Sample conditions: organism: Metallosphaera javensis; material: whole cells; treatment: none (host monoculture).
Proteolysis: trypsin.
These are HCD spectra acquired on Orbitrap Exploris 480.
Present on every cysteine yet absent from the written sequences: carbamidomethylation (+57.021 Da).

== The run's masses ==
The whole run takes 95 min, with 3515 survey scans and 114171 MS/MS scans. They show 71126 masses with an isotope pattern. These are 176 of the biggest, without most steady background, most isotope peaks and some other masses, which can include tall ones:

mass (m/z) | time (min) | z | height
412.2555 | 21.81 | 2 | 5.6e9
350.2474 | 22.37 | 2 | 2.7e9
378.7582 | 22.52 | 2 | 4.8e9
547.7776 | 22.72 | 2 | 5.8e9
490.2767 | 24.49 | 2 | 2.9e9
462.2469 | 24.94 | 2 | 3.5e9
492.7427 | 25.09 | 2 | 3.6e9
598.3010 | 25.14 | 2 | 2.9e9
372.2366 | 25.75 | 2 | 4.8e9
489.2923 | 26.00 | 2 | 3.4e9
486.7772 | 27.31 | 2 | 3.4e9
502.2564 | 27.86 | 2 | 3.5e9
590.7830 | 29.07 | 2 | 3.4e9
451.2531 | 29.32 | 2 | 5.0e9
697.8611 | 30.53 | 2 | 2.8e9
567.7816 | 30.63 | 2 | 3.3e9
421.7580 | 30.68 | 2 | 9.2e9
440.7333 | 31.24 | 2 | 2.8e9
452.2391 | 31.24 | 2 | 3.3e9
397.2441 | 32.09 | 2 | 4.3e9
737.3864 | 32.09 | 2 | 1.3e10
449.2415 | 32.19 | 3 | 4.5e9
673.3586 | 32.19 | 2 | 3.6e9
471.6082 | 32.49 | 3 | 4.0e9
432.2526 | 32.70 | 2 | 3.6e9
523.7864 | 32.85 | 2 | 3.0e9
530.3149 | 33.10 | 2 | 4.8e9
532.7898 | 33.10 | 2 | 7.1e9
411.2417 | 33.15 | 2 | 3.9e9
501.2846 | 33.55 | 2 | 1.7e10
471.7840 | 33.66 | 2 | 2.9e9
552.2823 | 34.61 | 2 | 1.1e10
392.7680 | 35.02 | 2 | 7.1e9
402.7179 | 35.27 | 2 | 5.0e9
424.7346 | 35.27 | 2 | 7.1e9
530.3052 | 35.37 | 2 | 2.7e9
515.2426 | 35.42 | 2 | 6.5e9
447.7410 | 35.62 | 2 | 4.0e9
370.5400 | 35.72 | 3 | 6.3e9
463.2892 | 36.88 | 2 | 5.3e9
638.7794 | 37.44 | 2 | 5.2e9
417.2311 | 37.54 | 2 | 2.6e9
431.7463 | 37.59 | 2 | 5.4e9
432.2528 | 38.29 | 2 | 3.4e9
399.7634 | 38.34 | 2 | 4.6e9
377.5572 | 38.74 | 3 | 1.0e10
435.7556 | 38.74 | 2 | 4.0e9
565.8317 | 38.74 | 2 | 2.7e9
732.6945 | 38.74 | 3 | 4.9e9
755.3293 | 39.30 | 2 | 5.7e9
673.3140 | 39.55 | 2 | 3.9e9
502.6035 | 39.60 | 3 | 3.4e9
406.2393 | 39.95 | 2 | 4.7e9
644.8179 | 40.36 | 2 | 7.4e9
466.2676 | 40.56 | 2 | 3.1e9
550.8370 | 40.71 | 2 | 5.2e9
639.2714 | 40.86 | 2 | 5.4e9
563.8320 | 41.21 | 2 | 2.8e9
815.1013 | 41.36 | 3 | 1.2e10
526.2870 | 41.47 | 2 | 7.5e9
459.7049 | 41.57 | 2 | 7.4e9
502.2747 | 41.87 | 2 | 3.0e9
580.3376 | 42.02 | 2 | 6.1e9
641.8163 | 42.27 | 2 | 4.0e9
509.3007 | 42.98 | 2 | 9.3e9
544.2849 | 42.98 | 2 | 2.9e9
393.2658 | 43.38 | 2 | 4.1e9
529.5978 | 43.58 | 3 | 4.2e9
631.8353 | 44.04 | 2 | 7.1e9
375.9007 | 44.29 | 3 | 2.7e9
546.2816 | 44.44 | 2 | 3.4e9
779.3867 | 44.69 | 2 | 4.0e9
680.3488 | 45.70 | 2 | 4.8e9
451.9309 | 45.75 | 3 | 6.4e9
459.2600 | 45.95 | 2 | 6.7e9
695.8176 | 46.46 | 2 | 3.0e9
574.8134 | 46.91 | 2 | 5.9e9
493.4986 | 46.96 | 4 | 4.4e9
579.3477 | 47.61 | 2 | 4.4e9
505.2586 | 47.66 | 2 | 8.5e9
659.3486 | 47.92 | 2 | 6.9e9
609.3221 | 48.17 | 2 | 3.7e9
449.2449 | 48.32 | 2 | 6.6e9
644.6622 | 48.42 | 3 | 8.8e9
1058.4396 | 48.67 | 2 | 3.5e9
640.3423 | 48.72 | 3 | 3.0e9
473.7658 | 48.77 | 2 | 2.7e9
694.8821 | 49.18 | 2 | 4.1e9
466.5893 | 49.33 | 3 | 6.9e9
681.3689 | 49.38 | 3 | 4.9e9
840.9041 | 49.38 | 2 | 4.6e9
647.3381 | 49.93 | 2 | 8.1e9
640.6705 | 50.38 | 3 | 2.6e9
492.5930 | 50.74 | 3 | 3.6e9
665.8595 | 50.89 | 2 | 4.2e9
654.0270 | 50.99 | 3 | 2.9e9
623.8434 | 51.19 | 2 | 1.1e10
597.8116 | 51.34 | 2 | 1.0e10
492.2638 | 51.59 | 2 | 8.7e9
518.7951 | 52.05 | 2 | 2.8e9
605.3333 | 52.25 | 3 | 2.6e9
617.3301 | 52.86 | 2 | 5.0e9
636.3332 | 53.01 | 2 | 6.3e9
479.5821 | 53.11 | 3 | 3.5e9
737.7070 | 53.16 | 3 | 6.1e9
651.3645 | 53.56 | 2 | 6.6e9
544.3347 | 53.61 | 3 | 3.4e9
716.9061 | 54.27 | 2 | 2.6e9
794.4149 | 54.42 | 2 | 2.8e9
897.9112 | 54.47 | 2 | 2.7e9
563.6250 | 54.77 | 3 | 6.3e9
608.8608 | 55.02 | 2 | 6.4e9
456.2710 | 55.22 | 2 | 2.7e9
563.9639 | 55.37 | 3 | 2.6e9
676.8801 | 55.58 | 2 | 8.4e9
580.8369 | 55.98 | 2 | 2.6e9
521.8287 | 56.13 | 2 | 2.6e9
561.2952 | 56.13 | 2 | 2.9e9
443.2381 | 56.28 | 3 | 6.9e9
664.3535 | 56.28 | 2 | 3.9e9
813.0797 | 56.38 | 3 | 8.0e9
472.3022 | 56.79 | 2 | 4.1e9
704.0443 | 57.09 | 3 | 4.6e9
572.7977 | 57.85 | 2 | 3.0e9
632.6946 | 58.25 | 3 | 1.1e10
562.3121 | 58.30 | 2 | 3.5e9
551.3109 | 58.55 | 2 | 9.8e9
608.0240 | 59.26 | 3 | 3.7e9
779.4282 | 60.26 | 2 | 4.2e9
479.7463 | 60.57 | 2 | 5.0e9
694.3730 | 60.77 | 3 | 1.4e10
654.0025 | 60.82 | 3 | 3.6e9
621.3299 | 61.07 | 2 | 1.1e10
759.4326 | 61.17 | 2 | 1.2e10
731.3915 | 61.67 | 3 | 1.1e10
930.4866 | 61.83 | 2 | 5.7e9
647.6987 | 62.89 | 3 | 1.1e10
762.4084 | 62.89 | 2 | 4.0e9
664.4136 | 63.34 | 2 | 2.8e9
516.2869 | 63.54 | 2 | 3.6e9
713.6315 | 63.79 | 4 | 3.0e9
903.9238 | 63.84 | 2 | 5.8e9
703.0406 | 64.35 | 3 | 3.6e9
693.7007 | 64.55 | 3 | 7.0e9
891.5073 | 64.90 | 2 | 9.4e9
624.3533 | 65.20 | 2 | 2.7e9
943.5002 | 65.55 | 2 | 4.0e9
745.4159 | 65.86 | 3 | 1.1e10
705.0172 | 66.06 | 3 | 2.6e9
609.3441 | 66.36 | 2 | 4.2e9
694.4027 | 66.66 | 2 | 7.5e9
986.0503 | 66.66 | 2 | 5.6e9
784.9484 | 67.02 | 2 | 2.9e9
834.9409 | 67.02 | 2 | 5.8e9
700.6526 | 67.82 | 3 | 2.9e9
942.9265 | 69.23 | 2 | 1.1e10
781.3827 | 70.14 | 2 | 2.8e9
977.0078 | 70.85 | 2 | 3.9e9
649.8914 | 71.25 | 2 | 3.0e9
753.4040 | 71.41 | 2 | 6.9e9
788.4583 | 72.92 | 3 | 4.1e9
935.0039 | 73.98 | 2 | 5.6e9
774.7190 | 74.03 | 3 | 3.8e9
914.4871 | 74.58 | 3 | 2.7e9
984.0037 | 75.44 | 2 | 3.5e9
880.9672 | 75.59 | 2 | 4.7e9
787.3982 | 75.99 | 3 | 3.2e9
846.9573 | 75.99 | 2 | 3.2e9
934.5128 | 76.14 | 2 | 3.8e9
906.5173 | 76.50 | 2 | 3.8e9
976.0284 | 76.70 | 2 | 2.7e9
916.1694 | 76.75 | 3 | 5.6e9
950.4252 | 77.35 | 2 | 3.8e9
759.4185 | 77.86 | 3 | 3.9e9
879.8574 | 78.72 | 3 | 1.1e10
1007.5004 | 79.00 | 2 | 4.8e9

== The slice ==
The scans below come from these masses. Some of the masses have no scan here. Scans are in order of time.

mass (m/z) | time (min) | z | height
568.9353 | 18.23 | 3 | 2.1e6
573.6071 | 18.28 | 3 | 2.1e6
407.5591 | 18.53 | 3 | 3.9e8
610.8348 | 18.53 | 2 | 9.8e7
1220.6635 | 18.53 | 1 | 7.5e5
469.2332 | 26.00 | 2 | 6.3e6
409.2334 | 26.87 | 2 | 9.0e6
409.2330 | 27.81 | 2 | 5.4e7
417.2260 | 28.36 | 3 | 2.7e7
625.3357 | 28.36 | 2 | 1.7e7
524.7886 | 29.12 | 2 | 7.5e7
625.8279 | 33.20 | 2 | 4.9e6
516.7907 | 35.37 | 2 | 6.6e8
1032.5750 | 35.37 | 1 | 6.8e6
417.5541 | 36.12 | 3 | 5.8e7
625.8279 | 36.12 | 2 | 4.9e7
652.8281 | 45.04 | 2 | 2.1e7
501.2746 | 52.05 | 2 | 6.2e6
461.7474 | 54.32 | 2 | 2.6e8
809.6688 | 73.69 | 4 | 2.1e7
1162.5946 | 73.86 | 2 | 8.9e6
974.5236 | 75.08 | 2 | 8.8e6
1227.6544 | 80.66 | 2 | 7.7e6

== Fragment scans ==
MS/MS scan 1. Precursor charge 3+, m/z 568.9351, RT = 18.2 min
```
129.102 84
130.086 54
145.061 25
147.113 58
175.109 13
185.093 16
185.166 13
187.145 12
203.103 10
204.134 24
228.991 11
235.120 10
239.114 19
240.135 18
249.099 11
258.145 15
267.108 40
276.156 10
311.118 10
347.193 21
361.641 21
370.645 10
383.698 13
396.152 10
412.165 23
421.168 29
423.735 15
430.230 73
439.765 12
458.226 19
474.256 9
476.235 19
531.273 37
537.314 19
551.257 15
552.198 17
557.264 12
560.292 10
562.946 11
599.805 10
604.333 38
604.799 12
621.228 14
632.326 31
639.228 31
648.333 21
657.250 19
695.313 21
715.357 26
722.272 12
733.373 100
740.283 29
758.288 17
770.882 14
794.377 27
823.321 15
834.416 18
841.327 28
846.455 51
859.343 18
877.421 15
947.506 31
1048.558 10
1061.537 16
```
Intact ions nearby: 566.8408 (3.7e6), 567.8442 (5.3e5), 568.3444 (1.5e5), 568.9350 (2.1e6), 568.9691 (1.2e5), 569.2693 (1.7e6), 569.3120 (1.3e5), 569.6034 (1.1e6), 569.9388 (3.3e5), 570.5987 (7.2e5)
Likeliest peptide: HEESSSTTLEKEAEK, probability 99%
Peak assignments: 129.102 (y1-H2O), 130.086 (y1-NH3), 147.113 (y1), 175.109 (int TT-CO), 185.093 (int TT-H2O), 203.103 (int TT), 239.114 (a2), 249.099 (b2-H2O), 258.145 (y2-H2O), 267.108 (b2), 276.156 (y2), 347.193 (y3), 370.645 (b7-H2O^2), 396.152 (b3), 421.168 (b8-H2O^2), 423.735 (y7^2), 458.226 (y4-H2O), 474.256 (y8^2), 476.235 (y4), 552.198 (b5-H2O), 604.333 (y5), 657.250 (b6), 715.357 (y6-H2O), 733.373 (y6), 740.283 (b7-H2O), 758.288 (b7), 841.327 (b8-H2O), 846.455 (y7), 859.343 (b8), 947.506 (y8), 1048.558 (y9)

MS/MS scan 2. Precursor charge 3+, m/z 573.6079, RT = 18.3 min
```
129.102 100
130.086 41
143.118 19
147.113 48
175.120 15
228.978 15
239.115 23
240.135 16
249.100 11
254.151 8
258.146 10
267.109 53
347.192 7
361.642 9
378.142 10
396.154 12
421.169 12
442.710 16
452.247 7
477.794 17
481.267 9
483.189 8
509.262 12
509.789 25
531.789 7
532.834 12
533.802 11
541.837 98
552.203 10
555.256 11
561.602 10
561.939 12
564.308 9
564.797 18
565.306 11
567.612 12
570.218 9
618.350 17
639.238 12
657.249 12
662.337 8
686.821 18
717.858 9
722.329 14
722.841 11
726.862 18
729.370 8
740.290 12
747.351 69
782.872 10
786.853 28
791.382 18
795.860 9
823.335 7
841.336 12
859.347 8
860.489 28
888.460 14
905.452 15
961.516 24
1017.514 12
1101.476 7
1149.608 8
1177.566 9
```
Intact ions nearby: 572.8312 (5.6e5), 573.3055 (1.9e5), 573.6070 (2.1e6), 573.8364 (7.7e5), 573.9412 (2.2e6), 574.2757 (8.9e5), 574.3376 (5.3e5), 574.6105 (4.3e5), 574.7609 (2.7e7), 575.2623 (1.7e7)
Against scan 1, this peptide measures about 14.02 Da heavier. The peaks in common include that scan's b2, b3, b6, b8, y1 and y3. Shifted by that mass, divided by the ion's charge: scan 1's y5 to 618.350, y7 to 860.489, y8 to 961.516, y8^2 to 481.267.
Likeliest peptide: HEESSSTTLEK[Methyl]EAEK, probability 65%; alternatively HEESSSTTLEKE[Methyl]AEK, probability 20%
Peak assignments, taking the likeliest candidate: 129.102 (y1-H2O), 130.086 (y1-NH3), 147.113 (y1), 239.115 (a2), 249.100 (b2-H2O), 258.146 (y2-H2O), 267.109 (b2), 347.192 (y3), 378.142 (b3-H2O), 396.154 (b3), 421.169 (b8-H2O^2), 481.267 (y8^2), 483.189 (b4), 531.789 (y9^2), 552.203 (b5-H2O), 567.612 (parent-H2O^3), 570.218 (b5), 618.350 (y5), 639.238 (b6-H2O), 657.249 (b6), 662.337 (y12^2), 686.821 (b12^2), 717.858 (y13-H2O^2), 722.329 (b13^2), 726.862 (y13^2), 729.370 (y6-H2O), 740.290 (b7-H2O), 782.872 (y14-NH3^2), 786.853 (b14^2), 791.382 (y14^2), 841.336 (b8-H2O), 859.347 (b8), 860.489 (y7), 961.516 (y8), 1101.476 (b10), 1149.608 (y10)

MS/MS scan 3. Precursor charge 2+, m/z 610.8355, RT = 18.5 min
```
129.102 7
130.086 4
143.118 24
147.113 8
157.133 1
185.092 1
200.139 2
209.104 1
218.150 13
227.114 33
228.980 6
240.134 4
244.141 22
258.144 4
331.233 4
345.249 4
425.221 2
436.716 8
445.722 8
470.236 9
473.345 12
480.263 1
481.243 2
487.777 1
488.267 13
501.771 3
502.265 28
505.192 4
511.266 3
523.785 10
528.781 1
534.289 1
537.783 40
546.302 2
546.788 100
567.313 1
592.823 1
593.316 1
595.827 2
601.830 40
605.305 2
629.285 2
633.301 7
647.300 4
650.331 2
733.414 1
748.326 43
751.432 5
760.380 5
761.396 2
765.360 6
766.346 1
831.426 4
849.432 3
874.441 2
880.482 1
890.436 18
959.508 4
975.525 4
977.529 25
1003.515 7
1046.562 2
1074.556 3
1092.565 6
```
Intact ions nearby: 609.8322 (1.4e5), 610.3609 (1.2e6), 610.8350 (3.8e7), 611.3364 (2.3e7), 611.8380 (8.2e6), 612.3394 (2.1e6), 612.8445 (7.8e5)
Likeliest peptide: SRPEYDK[Methyl]LAK, probability 90%
Peak assignments: 129.102 (y1-H2O), 130.086 (y1-NH3), 147.113 (y1), 200.139 (y2-H2O), 218.150 (y2), 227.114 (b2-NH3), 244.141 (b2), 258.144 (int DK[Methyl]), 331.233 (y3), 436.716 (b7-H2O^2), 445.722 (b7^2), 470.236 (b4), 473.345 (y4), 480.263 (y8-H2O^2), 502.265 (b8^2), 505.192 (int PEYD), 528.781 (b9-H2O^2), 534.289 (int YDK[Methyl]L), 537.783 (b9^2), 601.830 (parent-H2O^2), 605.305 (a5), 633.301 (b5), 647.300 (int PEYDK[Methyl]), 748.326 (b6), 751.432 (y6), 880.482 (y7), 890.436 (b7), 975.525 (a8), 977.529 (y8), 1003.515 (b8), 1046.562 (a9), 1074.556 (b9)

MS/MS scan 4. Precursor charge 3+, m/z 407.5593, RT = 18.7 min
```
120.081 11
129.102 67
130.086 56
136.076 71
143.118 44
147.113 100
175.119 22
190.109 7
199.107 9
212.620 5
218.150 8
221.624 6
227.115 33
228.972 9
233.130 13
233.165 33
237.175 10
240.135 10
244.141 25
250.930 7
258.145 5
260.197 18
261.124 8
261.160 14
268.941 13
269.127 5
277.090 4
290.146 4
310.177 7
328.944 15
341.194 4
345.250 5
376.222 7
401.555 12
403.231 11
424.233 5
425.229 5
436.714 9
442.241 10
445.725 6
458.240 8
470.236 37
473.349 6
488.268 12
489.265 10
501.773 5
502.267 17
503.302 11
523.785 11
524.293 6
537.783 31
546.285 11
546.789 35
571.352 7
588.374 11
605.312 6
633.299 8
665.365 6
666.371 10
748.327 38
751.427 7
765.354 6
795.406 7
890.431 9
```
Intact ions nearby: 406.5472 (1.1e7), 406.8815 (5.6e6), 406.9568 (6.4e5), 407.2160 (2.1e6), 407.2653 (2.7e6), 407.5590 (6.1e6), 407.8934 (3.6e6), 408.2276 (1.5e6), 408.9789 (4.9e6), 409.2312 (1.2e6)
The same neutral mass as scan 3, at another charge and at about the same time. Recurring here: that scan's b7, b7^2, b8^2, b9^2, y1, y2, y4 and y6.
Likeliest peptide: SRPEYDK[Methyl]LAK, probability 90%
Peak assignments: 129.102 (y1-H2O), 130.086 (y1-NH3), 136.076 (imm Y), 147.113 (y1), 218.150 (y2), 227.115 (b2-NH3), 237.175 (y4^2), 244.141 (b2), 258.145 (int DK[Methyl]), 341.194 (b3), 376.222 (y6^2), 401.555 (parent-H2O^3), 436.714 (b7-H2O^2), 442.241 (a4), 445.725 (b7^2), 470.236 (b4), 473.349 (y4), 489.265 (y8^2), 502.267 (b8^2), 537.783 (b9^2), 571.352 (y5-NH3), 588.374 (y5), 633.299 (b5), 748.327 (b6), 751.427 (y6), 890.431 (b7)

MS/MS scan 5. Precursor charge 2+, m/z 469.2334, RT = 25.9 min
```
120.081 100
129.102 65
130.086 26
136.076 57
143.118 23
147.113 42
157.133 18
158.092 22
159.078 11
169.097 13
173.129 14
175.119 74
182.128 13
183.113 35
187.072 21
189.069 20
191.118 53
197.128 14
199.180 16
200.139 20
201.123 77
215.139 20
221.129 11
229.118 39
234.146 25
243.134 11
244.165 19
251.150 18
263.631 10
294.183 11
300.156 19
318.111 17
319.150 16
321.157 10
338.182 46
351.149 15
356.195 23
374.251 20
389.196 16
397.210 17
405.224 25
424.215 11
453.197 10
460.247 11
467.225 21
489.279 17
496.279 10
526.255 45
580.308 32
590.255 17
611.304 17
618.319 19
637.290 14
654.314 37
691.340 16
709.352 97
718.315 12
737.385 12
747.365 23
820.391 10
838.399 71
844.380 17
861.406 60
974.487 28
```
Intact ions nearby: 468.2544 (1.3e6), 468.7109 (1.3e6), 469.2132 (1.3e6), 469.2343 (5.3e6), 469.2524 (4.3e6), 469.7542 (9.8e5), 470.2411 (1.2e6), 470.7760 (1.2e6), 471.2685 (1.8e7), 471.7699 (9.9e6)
Likeliest peptide: VEEIEYR, probability 99%
Peak assignments: 136.076 (imm Y), 158.092 (y1-NH3), 175.119 (y1), 201.123 (a2), 229.118 (b2), 321.157 (y2-NH3), 338.182 (y2), 467.225 (y3), 580.308 (y4), 691.340 (y5-H2O), 709.352 (y5), 820.391 (y6-H2O), 838.399 (y6)

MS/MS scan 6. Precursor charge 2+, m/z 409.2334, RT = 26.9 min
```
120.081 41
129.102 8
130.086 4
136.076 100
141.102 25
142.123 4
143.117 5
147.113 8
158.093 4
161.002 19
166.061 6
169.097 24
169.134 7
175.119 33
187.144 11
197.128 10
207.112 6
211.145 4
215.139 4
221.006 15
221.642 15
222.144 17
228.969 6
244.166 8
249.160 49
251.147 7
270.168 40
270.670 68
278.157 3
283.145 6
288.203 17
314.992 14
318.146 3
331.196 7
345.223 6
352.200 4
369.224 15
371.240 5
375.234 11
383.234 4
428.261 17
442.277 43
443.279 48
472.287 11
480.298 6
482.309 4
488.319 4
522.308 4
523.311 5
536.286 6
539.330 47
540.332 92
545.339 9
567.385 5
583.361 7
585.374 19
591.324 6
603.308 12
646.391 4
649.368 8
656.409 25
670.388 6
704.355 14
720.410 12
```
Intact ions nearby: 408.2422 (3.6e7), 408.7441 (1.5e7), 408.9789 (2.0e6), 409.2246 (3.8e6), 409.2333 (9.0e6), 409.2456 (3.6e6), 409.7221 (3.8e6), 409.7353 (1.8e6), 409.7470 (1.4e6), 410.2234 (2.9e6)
Likeliest peptide: FSTIPPR, probability 90%
Peak assignments: 120.081 (imm F), 158.093 (y1-NH3), 175.119 (y1), 207.112 (a2), 318.146 (b3-H2O), 352.200 (y3-NH3), 369.224 (y3), 482.309 (y4), 583.361 (y5), 670.388 (y6)

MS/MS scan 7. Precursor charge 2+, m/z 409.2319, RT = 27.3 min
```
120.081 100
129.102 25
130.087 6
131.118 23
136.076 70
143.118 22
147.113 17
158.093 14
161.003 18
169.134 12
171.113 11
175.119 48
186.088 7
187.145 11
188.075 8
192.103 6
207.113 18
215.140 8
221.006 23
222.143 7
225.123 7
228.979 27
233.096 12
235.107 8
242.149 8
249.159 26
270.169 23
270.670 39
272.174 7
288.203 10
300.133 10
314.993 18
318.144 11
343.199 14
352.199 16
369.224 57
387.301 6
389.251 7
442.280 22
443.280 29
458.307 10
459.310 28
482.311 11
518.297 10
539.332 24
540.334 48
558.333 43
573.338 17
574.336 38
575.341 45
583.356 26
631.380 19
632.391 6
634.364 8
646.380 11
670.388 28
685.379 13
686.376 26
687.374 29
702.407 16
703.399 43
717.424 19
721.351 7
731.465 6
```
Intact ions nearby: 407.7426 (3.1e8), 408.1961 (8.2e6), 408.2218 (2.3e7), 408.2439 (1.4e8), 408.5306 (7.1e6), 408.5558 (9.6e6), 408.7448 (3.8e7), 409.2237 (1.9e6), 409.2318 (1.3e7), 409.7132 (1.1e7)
The same precursor as scan 6 and at about the same time. The peaks in common include that scan's y1, y3, y4, y5 and y6.
Likeliest peptide: FSTIPPR, probability 99%
Peak assignments: 120.081 (imm F), 158.093 (y1-NH3), 175.119 (y1), 207.113 (a2), 235.107 (b2), 272.174 (y2), 318.144 (b3-H2O), 352.199 (y3-NH3), 369.224 (y3), 482.311 (y4), 583.356 (y5), 670.388 (y6)

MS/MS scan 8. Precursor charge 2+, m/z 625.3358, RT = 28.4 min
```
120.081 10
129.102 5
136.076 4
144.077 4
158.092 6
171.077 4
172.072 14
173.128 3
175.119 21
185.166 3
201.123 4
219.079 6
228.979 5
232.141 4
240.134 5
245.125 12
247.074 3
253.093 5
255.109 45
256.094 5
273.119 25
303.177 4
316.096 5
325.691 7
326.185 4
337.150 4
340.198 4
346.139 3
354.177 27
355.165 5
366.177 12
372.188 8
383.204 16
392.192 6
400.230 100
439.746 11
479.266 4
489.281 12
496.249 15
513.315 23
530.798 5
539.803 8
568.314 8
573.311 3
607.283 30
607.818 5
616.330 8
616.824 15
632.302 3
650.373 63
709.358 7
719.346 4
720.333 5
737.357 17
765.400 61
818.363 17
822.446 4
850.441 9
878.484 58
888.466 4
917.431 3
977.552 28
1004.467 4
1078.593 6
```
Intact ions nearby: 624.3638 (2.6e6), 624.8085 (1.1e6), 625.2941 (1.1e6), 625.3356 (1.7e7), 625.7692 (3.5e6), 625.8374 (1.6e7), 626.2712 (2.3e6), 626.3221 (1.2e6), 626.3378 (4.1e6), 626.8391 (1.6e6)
Likeliest peptide: NGTVIDHIPAGR, probability 99%
Peak assignments: 144.077 (a2), 158.092 (y1-NH3), 172.072 (b2), 173.128 (int TV-CO), 175.119 (y1), 201.123 (int TV), 232.141 (y2), 245.125 (a3), 253.093 (int DH), 255.109 (b3-H2O), 256.094 (b3-NH3), 273.119 (b3), 303.177 (y3), 325.691 (y6^2), 354.177 (b4-H2O), 355.165 (b4-NH3), 366.177 (int IDH), 372.188 (b4), 383.204 (y7^2), 400.230 (y4), 439.746 (y8^2), 489.281 (y9^2), 513.315 (y5), 530.798 (y10-H2O^2), 539.803 (y10^2), 568.314 (y11^2), 616.330 (parent-H2O^2), 616.824 (parent-NH3^2), 650.373 (y6), 709.358 (a7), 719.346 (b7-H2O), 720.333 (b7-NH3), 737.357 (b7), 765.400 (y7), 822.446 (a8), 850.441 (b8), 878.484 (y8), 977.552 (y9), 1078.593 (y10)

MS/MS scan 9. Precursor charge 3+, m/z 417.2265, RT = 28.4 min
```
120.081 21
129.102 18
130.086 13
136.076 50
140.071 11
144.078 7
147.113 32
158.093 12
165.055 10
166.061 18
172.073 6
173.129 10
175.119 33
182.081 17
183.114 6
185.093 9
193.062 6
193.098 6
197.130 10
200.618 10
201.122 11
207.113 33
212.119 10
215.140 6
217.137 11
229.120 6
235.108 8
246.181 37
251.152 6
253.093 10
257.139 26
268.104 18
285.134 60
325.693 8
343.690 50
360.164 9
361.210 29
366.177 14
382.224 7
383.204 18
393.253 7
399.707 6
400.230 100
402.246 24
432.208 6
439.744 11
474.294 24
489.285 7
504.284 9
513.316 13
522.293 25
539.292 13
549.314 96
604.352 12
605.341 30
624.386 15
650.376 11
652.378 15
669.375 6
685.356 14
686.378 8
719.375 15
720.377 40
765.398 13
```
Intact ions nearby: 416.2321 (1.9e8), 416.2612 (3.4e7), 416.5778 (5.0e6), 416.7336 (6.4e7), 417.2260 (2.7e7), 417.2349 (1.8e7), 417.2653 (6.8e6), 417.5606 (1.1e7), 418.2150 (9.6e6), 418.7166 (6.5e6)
The same neutral mass as scan 8, at another charge and at about the same time. Recurring here: that scan's y4, y5, y6, y6^2, y7, y7^2, y8^2 and y9^2.
Likeliest peptide: NGTVIDHIPAGR, probability 99%
Peak assignments: 144.078 (a2), 158.093 (y1-NH3), 172.073 (b2), 175.119 (y1), 200.618 (y4^2), 325.693 (y6^2), 366.177 (int IDH), 383.204 (y7^2), 400.230 (y4), 439.744 (y8^2), 489.285 (y9^2), 513.316 (y5), 650.376 (y6), 765.398 (y7)

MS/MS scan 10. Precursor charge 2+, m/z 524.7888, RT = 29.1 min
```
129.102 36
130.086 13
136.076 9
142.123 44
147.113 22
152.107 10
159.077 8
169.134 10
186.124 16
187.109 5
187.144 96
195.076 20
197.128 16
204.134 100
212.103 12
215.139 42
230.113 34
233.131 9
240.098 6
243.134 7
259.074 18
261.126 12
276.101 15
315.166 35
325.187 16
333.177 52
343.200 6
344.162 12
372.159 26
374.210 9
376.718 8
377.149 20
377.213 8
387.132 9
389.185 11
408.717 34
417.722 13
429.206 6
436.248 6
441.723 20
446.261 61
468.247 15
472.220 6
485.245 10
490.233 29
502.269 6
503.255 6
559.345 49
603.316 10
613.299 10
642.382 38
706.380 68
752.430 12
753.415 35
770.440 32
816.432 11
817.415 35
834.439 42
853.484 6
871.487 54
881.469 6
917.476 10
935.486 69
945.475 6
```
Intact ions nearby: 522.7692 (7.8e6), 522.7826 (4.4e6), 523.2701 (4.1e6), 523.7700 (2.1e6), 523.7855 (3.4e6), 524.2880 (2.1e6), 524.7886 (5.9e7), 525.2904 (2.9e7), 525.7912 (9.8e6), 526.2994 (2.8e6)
Likeliest peptide: ITQM[Oxidation]ILEGK, probability 99%
Peak assignments: 129.102 (y1-H2O), 130.086 (y1-NH3), 147.113 (y1), 186.124 (y2-H2O), 187.109 (y2-NH3), 187.144 (a2), 197.128 (b2-H2O), 204.134 (y2), 212.103 (int TQ-H2O), 215.139 (b2), 230.113 (int TQ), 233.131 (int M[Oxidation]I-CO), 243.134 (int LE), 261.126 (int M[Oxidation]I), 276.101 (int QM[Oxidation]), 315.166 (y3-H2O), 325.187 (b3-H2O), 333.177 (y3), 343.200 (b3), 374.210 (int M[Oxidation]IL), 377.149 (int TQM[Oxidation]), 389.185 (int QM[Oxidation]I), 408.717 (y7-H2O^2), 417.722 (y7^2), 436.248 (y8-CH4SO^2), 446.261 (y4), 468.247 (y8^2), 472.220 (b4-H2O), 490.233 (b4), 502.269 (int QM[Oxidation]IL), 503.255 (int M[Oxidation]ILE), 559.345 (y5), 603.316 (b5), 642.382 (y6-CH4SO), 706.380 (y6), 770.440 (y7-CH4SO), 816.432 (y7-H2O), 817.415 (y7-NH3), 834.439 (y7), 871.487 (y8-CH4SO), 917.476 (y8-H2O), 935.486 (y8)

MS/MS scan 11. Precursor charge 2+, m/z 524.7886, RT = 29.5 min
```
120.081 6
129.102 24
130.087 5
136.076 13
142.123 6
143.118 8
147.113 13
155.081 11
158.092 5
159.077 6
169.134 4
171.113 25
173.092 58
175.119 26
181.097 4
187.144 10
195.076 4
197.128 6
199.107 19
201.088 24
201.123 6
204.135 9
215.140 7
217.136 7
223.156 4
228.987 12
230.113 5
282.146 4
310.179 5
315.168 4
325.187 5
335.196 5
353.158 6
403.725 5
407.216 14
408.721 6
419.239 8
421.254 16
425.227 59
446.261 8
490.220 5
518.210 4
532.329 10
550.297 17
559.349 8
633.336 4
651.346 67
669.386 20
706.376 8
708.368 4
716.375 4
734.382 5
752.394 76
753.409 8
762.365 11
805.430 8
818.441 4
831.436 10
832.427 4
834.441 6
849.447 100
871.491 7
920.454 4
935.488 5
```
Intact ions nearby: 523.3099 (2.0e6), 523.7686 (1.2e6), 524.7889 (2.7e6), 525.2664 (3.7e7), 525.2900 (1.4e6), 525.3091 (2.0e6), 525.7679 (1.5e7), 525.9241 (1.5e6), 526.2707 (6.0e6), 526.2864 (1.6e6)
The same precursor as scan 10 and at about the same time. Recurring here: scan 10's b2, y1, y2, y4, y5, y6, y7 and y8.
Likeliest peptide: ITQM[Oxidation]ILEGK, probability 90%
Peak assignments: 129.102 (y1-H2O), 130.087 (y1-NH3), 147.113 (y1), 187.144 (a2), 197.128 (b2-H2O), 204.135 (y2), 215.140 (b2), 315.168 (y3-H2O), 325.187 (b3-H2O), 408.721 (y7-H2O^2), 446.261 (y4), 559.349 (y5), 706.376 (y6), 834.441 (y7), 871.491 (y8-CH4SO), 935.488 (y8)

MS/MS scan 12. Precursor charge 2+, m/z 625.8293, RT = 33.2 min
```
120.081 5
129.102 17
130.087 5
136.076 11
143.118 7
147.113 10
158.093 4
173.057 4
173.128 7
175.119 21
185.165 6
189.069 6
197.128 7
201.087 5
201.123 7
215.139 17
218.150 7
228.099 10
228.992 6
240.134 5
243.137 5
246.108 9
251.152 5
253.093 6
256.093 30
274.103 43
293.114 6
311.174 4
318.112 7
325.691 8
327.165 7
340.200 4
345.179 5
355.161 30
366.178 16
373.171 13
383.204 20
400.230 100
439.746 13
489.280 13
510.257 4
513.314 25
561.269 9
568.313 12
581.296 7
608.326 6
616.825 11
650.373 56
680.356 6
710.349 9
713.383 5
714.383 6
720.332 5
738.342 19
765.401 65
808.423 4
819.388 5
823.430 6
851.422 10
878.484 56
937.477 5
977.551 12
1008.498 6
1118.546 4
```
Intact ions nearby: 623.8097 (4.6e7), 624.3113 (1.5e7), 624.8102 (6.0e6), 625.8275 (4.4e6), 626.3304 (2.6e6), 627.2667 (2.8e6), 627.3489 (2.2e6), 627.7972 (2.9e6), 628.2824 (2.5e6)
Compared with scan 9, this peptide measures about 0.99 Da heavier. Recurring here: that scan's y4, y5, y6, y6^2, y7, y7^2, y8^2 and y9^2. Moved by the same mass: that scan's b2 to 173.057.
Likeliest peptide: N[Deamidated]GTVIDHIPAGR, probability 99%
Peak assignments: 158.093 (y1-NH3), 173.057 (b2), 173.128 (int TV-CO), 175.119 (y1), 201.123 (int TV), 246.108 (a3), 251.152 (int HI), 253.093 (int DH), 256.093 (b3-H2O), 274.103 (b3), 325.691 (y6^2), 345.179 (a4), 355.161 (b4-H2O), 366.178 (int IDH), 373.171 (b4), 383.204 (y7^2), 400.230 (y4), 439.746 (y8^2), 489.280 (y9^2), 510.257 (b10^2), 513.314 (y5), 568.313 (y11^2), 616.825 (parent-H2O^2), 650.373 (y6), 710.349 (a7), 720.332 (b7-H2O), 738.342 (b7), 765.401 (y7), 823.430 (a8), 851.422 (b8), 878.484 (y8), 977.551 (y9)

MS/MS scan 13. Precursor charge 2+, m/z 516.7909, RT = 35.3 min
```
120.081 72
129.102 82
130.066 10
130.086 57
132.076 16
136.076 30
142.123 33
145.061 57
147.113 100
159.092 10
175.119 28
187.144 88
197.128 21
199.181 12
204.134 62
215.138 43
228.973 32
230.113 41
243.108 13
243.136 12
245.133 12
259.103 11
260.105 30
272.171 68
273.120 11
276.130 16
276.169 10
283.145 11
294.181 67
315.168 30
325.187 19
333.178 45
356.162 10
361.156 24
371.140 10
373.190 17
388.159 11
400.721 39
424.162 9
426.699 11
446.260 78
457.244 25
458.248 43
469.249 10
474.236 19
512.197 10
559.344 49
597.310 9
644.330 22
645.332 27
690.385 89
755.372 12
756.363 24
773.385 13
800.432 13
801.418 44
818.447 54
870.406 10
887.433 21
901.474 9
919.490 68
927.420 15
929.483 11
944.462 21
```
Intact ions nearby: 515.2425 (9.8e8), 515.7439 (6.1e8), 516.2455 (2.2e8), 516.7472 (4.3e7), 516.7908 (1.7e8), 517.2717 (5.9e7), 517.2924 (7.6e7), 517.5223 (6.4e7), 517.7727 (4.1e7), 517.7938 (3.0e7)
Compared with scan 11, this peptide measures about 16.00 Da lighter. Shared peaks include scan 11's b2, y1, y2, y4 and y5. Shifted by that mass: that scan's y6 to 690.385, y7 to 818.447, y8 to 919.490.
Likeliest peptide: ITQMILEGK, probability 99%
Peak assignments: 129.102 (y1-H2O), 130.086 (y1-NH3), 147.113 (y1), 187.144 (a2), 197.128 (b2-H2O), 204.134 (y2), 215.138 (b2), 230.113 (int TQ), 245.133 (int MI), 260.105 (int QM), 315.168 (y3-H2O), 325.187 (b3-H2O), 333.178 (y3), 361.156 (int TQM), 373.190 (int QMI), 400.721 (y7-H2O^2), 446.260 (y4), 474.236 (b4), 559.344 (y5), 690.385 (y6), 800.432 (y7-H2O), 801.418 (y7-NH3), 818.447 (y7), 901.474 (y8-H2O), 919.490 (y8)

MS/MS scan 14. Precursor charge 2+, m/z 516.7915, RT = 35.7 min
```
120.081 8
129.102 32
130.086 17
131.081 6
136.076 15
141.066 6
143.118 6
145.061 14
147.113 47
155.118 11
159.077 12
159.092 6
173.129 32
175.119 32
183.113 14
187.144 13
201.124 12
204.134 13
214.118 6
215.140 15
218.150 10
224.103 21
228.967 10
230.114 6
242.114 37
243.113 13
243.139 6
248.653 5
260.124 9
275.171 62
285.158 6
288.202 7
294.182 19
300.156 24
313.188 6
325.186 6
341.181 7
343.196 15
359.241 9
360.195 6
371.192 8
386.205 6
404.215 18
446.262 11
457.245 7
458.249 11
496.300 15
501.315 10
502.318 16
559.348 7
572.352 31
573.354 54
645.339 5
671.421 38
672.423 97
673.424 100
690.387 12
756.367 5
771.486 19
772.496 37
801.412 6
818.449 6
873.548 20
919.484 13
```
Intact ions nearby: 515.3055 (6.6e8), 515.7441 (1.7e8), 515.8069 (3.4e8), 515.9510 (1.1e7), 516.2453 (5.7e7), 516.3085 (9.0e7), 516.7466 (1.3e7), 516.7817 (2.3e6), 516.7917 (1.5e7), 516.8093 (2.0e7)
Same precursor as scan 13 and at about the same time. The peaks in common include that scan's b2, y1, y2, y4, y5, y6, y7 and y8.
Likeliest peptide: ITQMILEGK, probability 99%
Peak assignments: 129.102 (y1-H2O), 130.086 (y1-NH3), 147.113 (y1), 187.144 (a2), 204.134 (y2), 215.140 (b2), 325.186 (b3-H2O), 343.196 (b3), 446.262 (y4), 559.348 (y5), 690.387 (y6), 801.412 (y7-NH3), 818.449 (y7), 919.484 (y8)
Apparently also in the isolation window: ASTVVANVLR [z=2] - 159.077 (b2), 175.119 (y1), 260.124 (b3), 288.202 (y2), 501.315 (y4), 572.352 (y5), 671.421 (y6)

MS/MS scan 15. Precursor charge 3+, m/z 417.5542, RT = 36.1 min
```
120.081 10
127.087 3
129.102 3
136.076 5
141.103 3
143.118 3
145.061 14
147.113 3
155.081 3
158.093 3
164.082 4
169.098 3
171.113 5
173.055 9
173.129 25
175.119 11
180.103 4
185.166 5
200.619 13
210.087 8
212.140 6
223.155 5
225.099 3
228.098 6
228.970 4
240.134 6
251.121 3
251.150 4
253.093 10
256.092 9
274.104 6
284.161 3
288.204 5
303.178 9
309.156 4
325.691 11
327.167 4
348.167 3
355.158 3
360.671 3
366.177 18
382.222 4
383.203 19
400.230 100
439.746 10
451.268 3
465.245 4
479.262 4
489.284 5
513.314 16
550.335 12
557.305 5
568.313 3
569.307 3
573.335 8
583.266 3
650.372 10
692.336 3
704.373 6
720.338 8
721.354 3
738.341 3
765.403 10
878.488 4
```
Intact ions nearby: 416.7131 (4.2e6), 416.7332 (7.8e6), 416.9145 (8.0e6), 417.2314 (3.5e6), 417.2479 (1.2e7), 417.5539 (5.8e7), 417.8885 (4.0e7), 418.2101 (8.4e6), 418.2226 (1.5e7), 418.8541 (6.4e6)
The same neutral mass as scan 12, in a different charge state, but 3 min later. The peaks in common include scan 12's y6, y6^2, y7, y7^2, y8, y8^2, y9^2 and y11^2.
Likeliest peptide: N[Deamidated]GTVIDHIPAGR, probability 99%
Peak assignments: 141.103 (int PA-CO), 145.061 (a2), 158.093 (y1-NH3), 169.098 (int PA), 173.055 (b2), 175.119 (y1), 200.619 (y4^2), 223.155 (int HI-CO), 225.099 (int DH-CO), 251.150 (int HI), 253.093 (int DH), 256.092 (b3-H2O), 274.104 (b3), 303.178 (y3), 325.691 (y6^2), 355.158 (b4-H2O), 360.671 (b7-H2O^2), 366.177 (int IDH), 382.222 (y4-H2O), 383.203 (y7^2), 400.230 (y4), 439.746 (y8^2), 465.245 (int VIDH), 479.262 (int IDHI), 489.284 (y9^2), 513.314 (y5), 568.313 (y11^2), 583.266 (b6-H2O), 650.372 (y6), 738.341 (b7), 765.403 (y7), 878.488 (y8)

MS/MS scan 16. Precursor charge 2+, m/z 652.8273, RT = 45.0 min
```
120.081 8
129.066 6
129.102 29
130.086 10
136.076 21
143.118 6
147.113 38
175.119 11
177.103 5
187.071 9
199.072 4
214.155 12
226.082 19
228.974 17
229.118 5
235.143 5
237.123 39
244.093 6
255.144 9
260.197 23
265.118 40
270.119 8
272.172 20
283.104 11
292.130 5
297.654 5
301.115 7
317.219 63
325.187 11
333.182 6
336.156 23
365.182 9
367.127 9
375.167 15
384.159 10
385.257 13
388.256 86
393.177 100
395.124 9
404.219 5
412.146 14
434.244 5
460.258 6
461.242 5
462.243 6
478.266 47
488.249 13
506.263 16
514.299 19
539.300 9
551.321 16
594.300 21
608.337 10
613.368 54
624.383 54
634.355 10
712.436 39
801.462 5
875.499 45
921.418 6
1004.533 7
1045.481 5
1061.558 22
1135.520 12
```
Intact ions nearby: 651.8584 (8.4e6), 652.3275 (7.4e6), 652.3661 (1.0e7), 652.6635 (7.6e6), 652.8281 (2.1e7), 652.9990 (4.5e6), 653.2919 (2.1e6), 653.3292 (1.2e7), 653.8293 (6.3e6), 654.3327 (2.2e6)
Likeliest peptide: ENGEYVVEIPR, probability 99%
Peak assignments: 136.076 (imm Y), 175.119 (y1), 226.082 (b2-H2O), 244.093 (b2), 255.144 (y2-NH3), 272.172 (y2), 283.104 (b3-H2O), 301.115 (b3), 385.257 (y3), 412.146 (b4-H2O), 514.299 (y4), 613.368 (y5), 712.436 (y6), 875.499 (y7), 1004.533 (y8), 1061.558 (y9)

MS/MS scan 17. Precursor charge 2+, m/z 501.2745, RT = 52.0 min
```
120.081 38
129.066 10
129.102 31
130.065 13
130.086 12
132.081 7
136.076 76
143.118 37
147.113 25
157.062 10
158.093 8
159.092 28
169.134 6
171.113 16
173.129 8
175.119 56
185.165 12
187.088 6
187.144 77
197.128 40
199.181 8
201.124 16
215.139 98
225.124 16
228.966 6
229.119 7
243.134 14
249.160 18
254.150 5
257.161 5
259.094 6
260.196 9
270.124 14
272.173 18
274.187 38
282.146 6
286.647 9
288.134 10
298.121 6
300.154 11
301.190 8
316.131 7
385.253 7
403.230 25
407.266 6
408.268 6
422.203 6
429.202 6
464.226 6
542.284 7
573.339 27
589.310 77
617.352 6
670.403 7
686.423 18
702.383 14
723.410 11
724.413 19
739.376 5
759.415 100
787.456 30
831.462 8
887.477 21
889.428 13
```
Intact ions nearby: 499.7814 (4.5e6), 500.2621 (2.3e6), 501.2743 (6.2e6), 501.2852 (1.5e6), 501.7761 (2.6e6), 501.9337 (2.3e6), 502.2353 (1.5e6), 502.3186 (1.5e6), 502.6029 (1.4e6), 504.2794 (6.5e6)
Likeliest peptide: EIGLWEVR, probability 99%
Peak assignments: 158.093 (y1-NH3), 159.092 (imm W), 175.119 (y1), 215.139 (a2), 225.124 (b2-H2O), 243.134 (b2), 257.161 (y2-NH3), 274.187 (y2), 282.146 (b3-H2O), 286.647 (y4-NH3^2), 300.154 (b3), 403.230 (y3), 589.310 (y4), 759.415 (y6)

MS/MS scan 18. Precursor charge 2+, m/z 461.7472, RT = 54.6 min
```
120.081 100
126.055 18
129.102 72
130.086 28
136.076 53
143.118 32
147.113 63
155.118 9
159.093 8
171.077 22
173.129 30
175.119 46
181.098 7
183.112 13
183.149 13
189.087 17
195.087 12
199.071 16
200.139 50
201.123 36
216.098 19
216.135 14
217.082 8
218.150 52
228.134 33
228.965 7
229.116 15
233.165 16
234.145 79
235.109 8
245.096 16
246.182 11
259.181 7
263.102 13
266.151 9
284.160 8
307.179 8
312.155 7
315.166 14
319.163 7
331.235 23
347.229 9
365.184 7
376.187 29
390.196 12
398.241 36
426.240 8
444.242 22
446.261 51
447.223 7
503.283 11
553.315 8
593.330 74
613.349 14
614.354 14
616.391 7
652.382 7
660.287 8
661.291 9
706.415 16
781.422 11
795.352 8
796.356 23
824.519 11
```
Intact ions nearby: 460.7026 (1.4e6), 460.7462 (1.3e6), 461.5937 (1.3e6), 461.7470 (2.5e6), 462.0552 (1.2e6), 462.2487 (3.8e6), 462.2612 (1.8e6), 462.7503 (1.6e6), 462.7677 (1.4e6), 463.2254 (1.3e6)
Likeliest peptide: ESIFDLAK, probability 99%
Peak assignments: 120.081 (imm F), 129.102 (y1-H2O), 130.086 (y1-NH3), 147.113 (y1), 189.087 (a2), 199.071 (b2-H2O), 200.139 (y2-H2O), 201.123 (y2-NH3), 217.082 (b2), 218.150 (y2), 312.155 (b3-H2O), 331.235 (y3), 376.187 (int IFD), 446.261 (y4), 447.223 (int FDLA), 593.330 (y5), 706.415 (y6)

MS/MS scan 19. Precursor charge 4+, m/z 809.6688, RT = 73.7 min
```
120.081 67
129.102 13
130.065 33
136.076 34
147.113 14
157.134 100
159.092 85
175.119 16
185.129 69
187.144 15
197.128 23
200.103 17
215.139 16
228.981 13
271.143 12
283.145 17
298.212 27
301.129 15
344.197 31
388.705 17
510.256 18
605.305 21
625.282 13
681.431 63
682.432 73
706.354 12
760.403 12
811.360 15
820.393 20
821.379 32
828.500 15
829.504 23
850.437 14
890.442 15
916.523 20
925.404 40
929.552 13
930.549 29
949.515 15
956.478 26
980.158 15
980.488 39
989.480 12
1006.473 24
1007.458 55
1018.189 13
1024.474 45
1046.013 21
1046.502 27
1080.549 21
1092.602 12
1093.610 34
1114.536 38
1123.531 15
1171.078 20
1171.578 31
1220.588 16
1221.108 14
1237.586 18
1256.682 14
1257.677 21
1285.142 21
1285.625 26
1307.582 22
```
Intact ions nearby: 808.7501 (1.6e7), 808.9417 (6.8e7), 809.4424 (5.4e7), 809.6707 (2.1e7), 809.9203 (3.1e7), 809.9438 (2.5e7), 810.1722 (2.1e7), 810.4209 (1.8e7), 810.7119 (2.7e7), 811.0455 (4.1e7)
Likeliest peptide: AILAGAAVEVLHNFTLIHDDIMDQDTTRR, probability 90%
Peak assignments: 120.081 (imm F), 157.134 (a2), 175.119 (y1), 185.129 (b2), 200.103 (int AGA), 271.143 (int AGAA), 298.212 (b3), 388.705 (y6^2), 956.478 (y25^3), 980.158 (y26^3), 980.488 (y26^3 iso1), 1046.013 (y17^2), 1114.536 (y18^2), 1171.078 (y19^2), 1171.578 (y19^2 iso1), 1220.588 (y20^2), 1285.142 (y21^2)
Apparently also in the isolation window: RADYVTNWWNVVNWDYAEK [z=3] - 147.113 (y1), 510.256 (y4), 605.305 (b5), 625.282 (y5), 706.354 (b6), 811.360 (y6), 820.393 (b7), 925.404 (y7), 1006.473 (b8), 1024.474 (y8), 1237.586 (y10)

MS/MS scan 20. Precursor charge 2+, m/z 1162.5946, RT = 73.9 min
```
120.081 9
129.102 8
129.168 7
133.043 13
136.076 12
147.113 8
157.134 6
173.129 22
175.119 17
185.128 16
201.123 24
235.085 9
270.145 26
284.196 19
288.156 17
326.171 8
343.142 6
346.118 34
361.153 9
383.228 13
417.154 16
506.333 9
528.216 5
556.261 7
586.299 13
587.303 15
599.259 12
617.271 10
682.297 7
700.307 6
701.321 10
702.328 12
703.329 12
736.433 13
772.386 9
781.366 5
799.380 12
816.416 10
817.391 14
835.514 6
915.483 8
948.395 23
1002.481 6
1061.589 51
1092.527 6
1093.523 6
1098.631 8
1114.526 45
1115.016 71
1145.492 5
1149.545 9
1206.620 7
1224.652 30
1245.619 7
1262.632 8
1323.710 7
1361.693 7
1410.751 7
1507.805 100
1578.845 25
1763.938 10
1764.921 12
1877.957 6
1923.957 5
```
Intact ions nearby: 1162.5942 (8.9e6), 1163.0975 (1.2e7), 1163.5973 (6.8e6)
Likeliest peptide: TVSICGQAPSVYPEVTEFLVK, probability 99%
Peak assignments: 120.081 (imm F), 129.102 (y1-H2O), 133.043 (imm C(cam)), 136.076 (imm Y), 147.113 (y1), 173.129 (a2), 201.123 (b2), 270.145 (b3-H2O), 288.156 (b3), 326.171 (int PEV), 343.142 (int SIC-H2O), 346.118 (int CGQ), 361.153 (int SIC), 383.228 (b4-H2O), 417.154 (int CGQA), 506.333 (y4), 556.261 (int PEVTE), 703.329 (int PEVTEF), 799.380 (b8-H2O), 817.391 (b8), 1061.589 (y9), 1224.652 (y10), 1323.710 (y11), 1410.751 (y12), 1507.805 (y13), 1578.845 (y14), 1763.938 (y16), 1923.957 (y17)

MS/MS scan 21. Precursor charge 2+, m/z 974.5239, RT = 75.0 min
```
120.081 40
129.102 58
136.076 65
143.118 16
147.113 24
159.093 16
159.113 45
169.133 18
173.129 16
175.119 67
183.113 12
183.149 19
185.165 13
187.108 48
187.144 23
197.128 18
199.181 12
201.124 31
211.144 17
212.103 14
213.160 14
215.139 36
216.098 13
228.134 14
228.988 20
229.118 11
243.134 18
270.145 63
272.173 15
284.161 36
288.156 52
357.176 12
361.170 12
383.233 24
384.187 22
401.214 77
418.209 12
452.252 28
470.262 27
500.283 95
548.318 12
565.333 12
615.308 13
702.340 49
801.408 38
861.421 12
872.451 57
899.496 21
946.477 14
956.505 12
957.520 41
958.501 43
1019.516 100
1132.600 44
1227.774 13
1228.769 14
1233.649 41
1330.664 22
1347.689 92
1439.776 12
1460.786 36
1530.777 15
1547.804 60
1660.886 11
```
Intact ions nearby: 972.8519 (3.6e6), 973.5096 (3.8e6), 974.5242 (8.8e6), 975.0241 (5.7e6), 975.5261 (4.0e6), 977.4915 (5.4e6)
Likeliest peptide: none found

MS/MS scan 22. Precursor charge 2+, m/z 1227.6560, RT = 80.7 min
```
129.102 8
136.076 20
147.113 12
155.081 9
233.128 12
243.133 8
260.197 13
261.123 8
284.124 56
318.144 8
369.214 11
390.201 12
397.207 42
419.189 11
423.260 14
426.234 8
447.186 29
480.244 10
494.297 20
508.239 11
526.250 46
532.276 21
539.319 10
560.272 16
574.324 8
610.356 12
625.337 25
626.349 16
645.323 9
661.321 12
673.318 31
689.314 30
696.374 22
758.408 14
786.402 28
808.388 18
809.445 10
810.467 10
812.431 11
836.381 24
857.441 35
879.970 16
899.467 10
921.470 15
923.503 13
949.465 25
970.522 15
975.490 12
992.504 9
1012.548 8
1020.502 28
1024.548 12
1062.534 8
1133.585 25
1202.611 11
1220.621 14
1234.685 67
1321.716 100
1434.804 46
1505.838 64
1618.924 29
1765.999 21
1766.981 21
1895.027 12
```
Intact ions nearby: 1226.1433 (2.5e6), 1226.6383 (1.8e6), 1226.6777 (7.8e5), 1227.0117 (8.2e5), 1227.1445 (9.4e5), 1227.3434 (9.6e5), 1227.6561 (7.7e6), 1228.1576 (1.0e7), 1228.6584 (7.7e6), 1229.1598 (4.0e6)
Likeliest peptide: YPGELEFLAISPLTNLAMAYLK, probability 98%
Peak assignments: 129.102 (y1-H2O), 136.076 (imm Y), 147.113 (y1), 155.081 (int PG), 233.128 (a2), 243.133 (int EL), 260.197 (y2), 261.123 (b2), 284.124 (int PGE), 318.144 (b3), 369.214 (int AISP), 390.201 (int LEF), 397.207 (int PGEL), 419.189 (a4), 423.260 (y3), 426.234 (int PLTN), 447.186 (b4), 494.297 (y4), 526.250 (int PGELE), 532.276 (a5), 539.319 (int PLTNL), 560.272 (b5), 610.356 (int PLTNLA), 625.337 (y5), 661.321 (a6), 673.318 (int PGELEF), 689.314 (b6), 696.374 (y6), 808.388 (a7), 836.381 (b7), 921.470 (a8), 923.503 (y8), 949.465 (b8), 992.504 (a9), 1020.502 (b9), 1024.548 (y9), 1133.585 (b10), 1202.611 (b11-H2O), 1220.621 (b11), 1234.685 (y11), 1321.716 (y12), 1434.804 (y13), 1505.838 (y14), 1618.924 (y15), 1765.999 (y16), 1895.027 (y17)

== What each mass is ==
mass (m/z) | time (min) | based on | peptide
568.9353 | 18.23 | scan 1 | HEESSSTTLEKEAEK
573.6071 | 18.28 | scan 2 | HEESSSTTLEK[Methyl]EAEK (site uncertain)
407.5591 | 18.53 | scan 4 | SRPEYDK[Methyl]LAK
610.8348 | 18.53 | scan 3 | SRPEYDK[Methyl]LAK
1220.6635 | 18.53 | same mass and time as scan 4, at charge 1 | SRPEYDK[Methyl]LAK
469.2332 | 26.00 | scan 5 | VEEIEYR
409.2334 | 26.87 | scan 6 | FSTIPPR
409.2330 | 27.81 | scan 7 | FSTIPPR
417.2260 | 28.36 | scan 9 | NGTVIDHIPAGR
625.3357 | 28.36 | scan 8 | NGTVIDHIPAGR
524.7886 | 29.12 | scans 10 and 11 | ITQM[Oxidation]ILEGK
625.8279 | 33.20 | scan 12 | N[Deamidated]GTVIDHIPAGR
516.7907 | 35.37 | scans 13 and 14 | ITQMILEGK
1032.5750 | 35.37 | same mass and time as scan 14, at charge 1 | ITQMILEGK
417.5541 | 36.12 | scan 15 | N[Deamidated]GTVIDHIPAGR
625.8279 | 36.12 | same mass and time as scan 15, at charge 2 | N[Deamidated]GTVIDHIPAGR
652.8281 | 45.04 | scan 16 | ENGEYVVEIPR
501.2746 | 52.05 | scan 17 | EIGLWEVR
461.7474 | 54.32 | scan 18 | ESIFDLAK
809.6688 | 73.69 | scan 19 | AILAGAAVEVLHNFTLIHDDIMDQDTTRR
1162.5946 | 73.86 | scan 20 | TVSICGQAPSVYPEVTEFLVK
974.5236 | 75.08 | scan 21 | unknown
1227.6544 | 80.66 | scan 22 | YPGELEFLAISPLTNLAMAYLK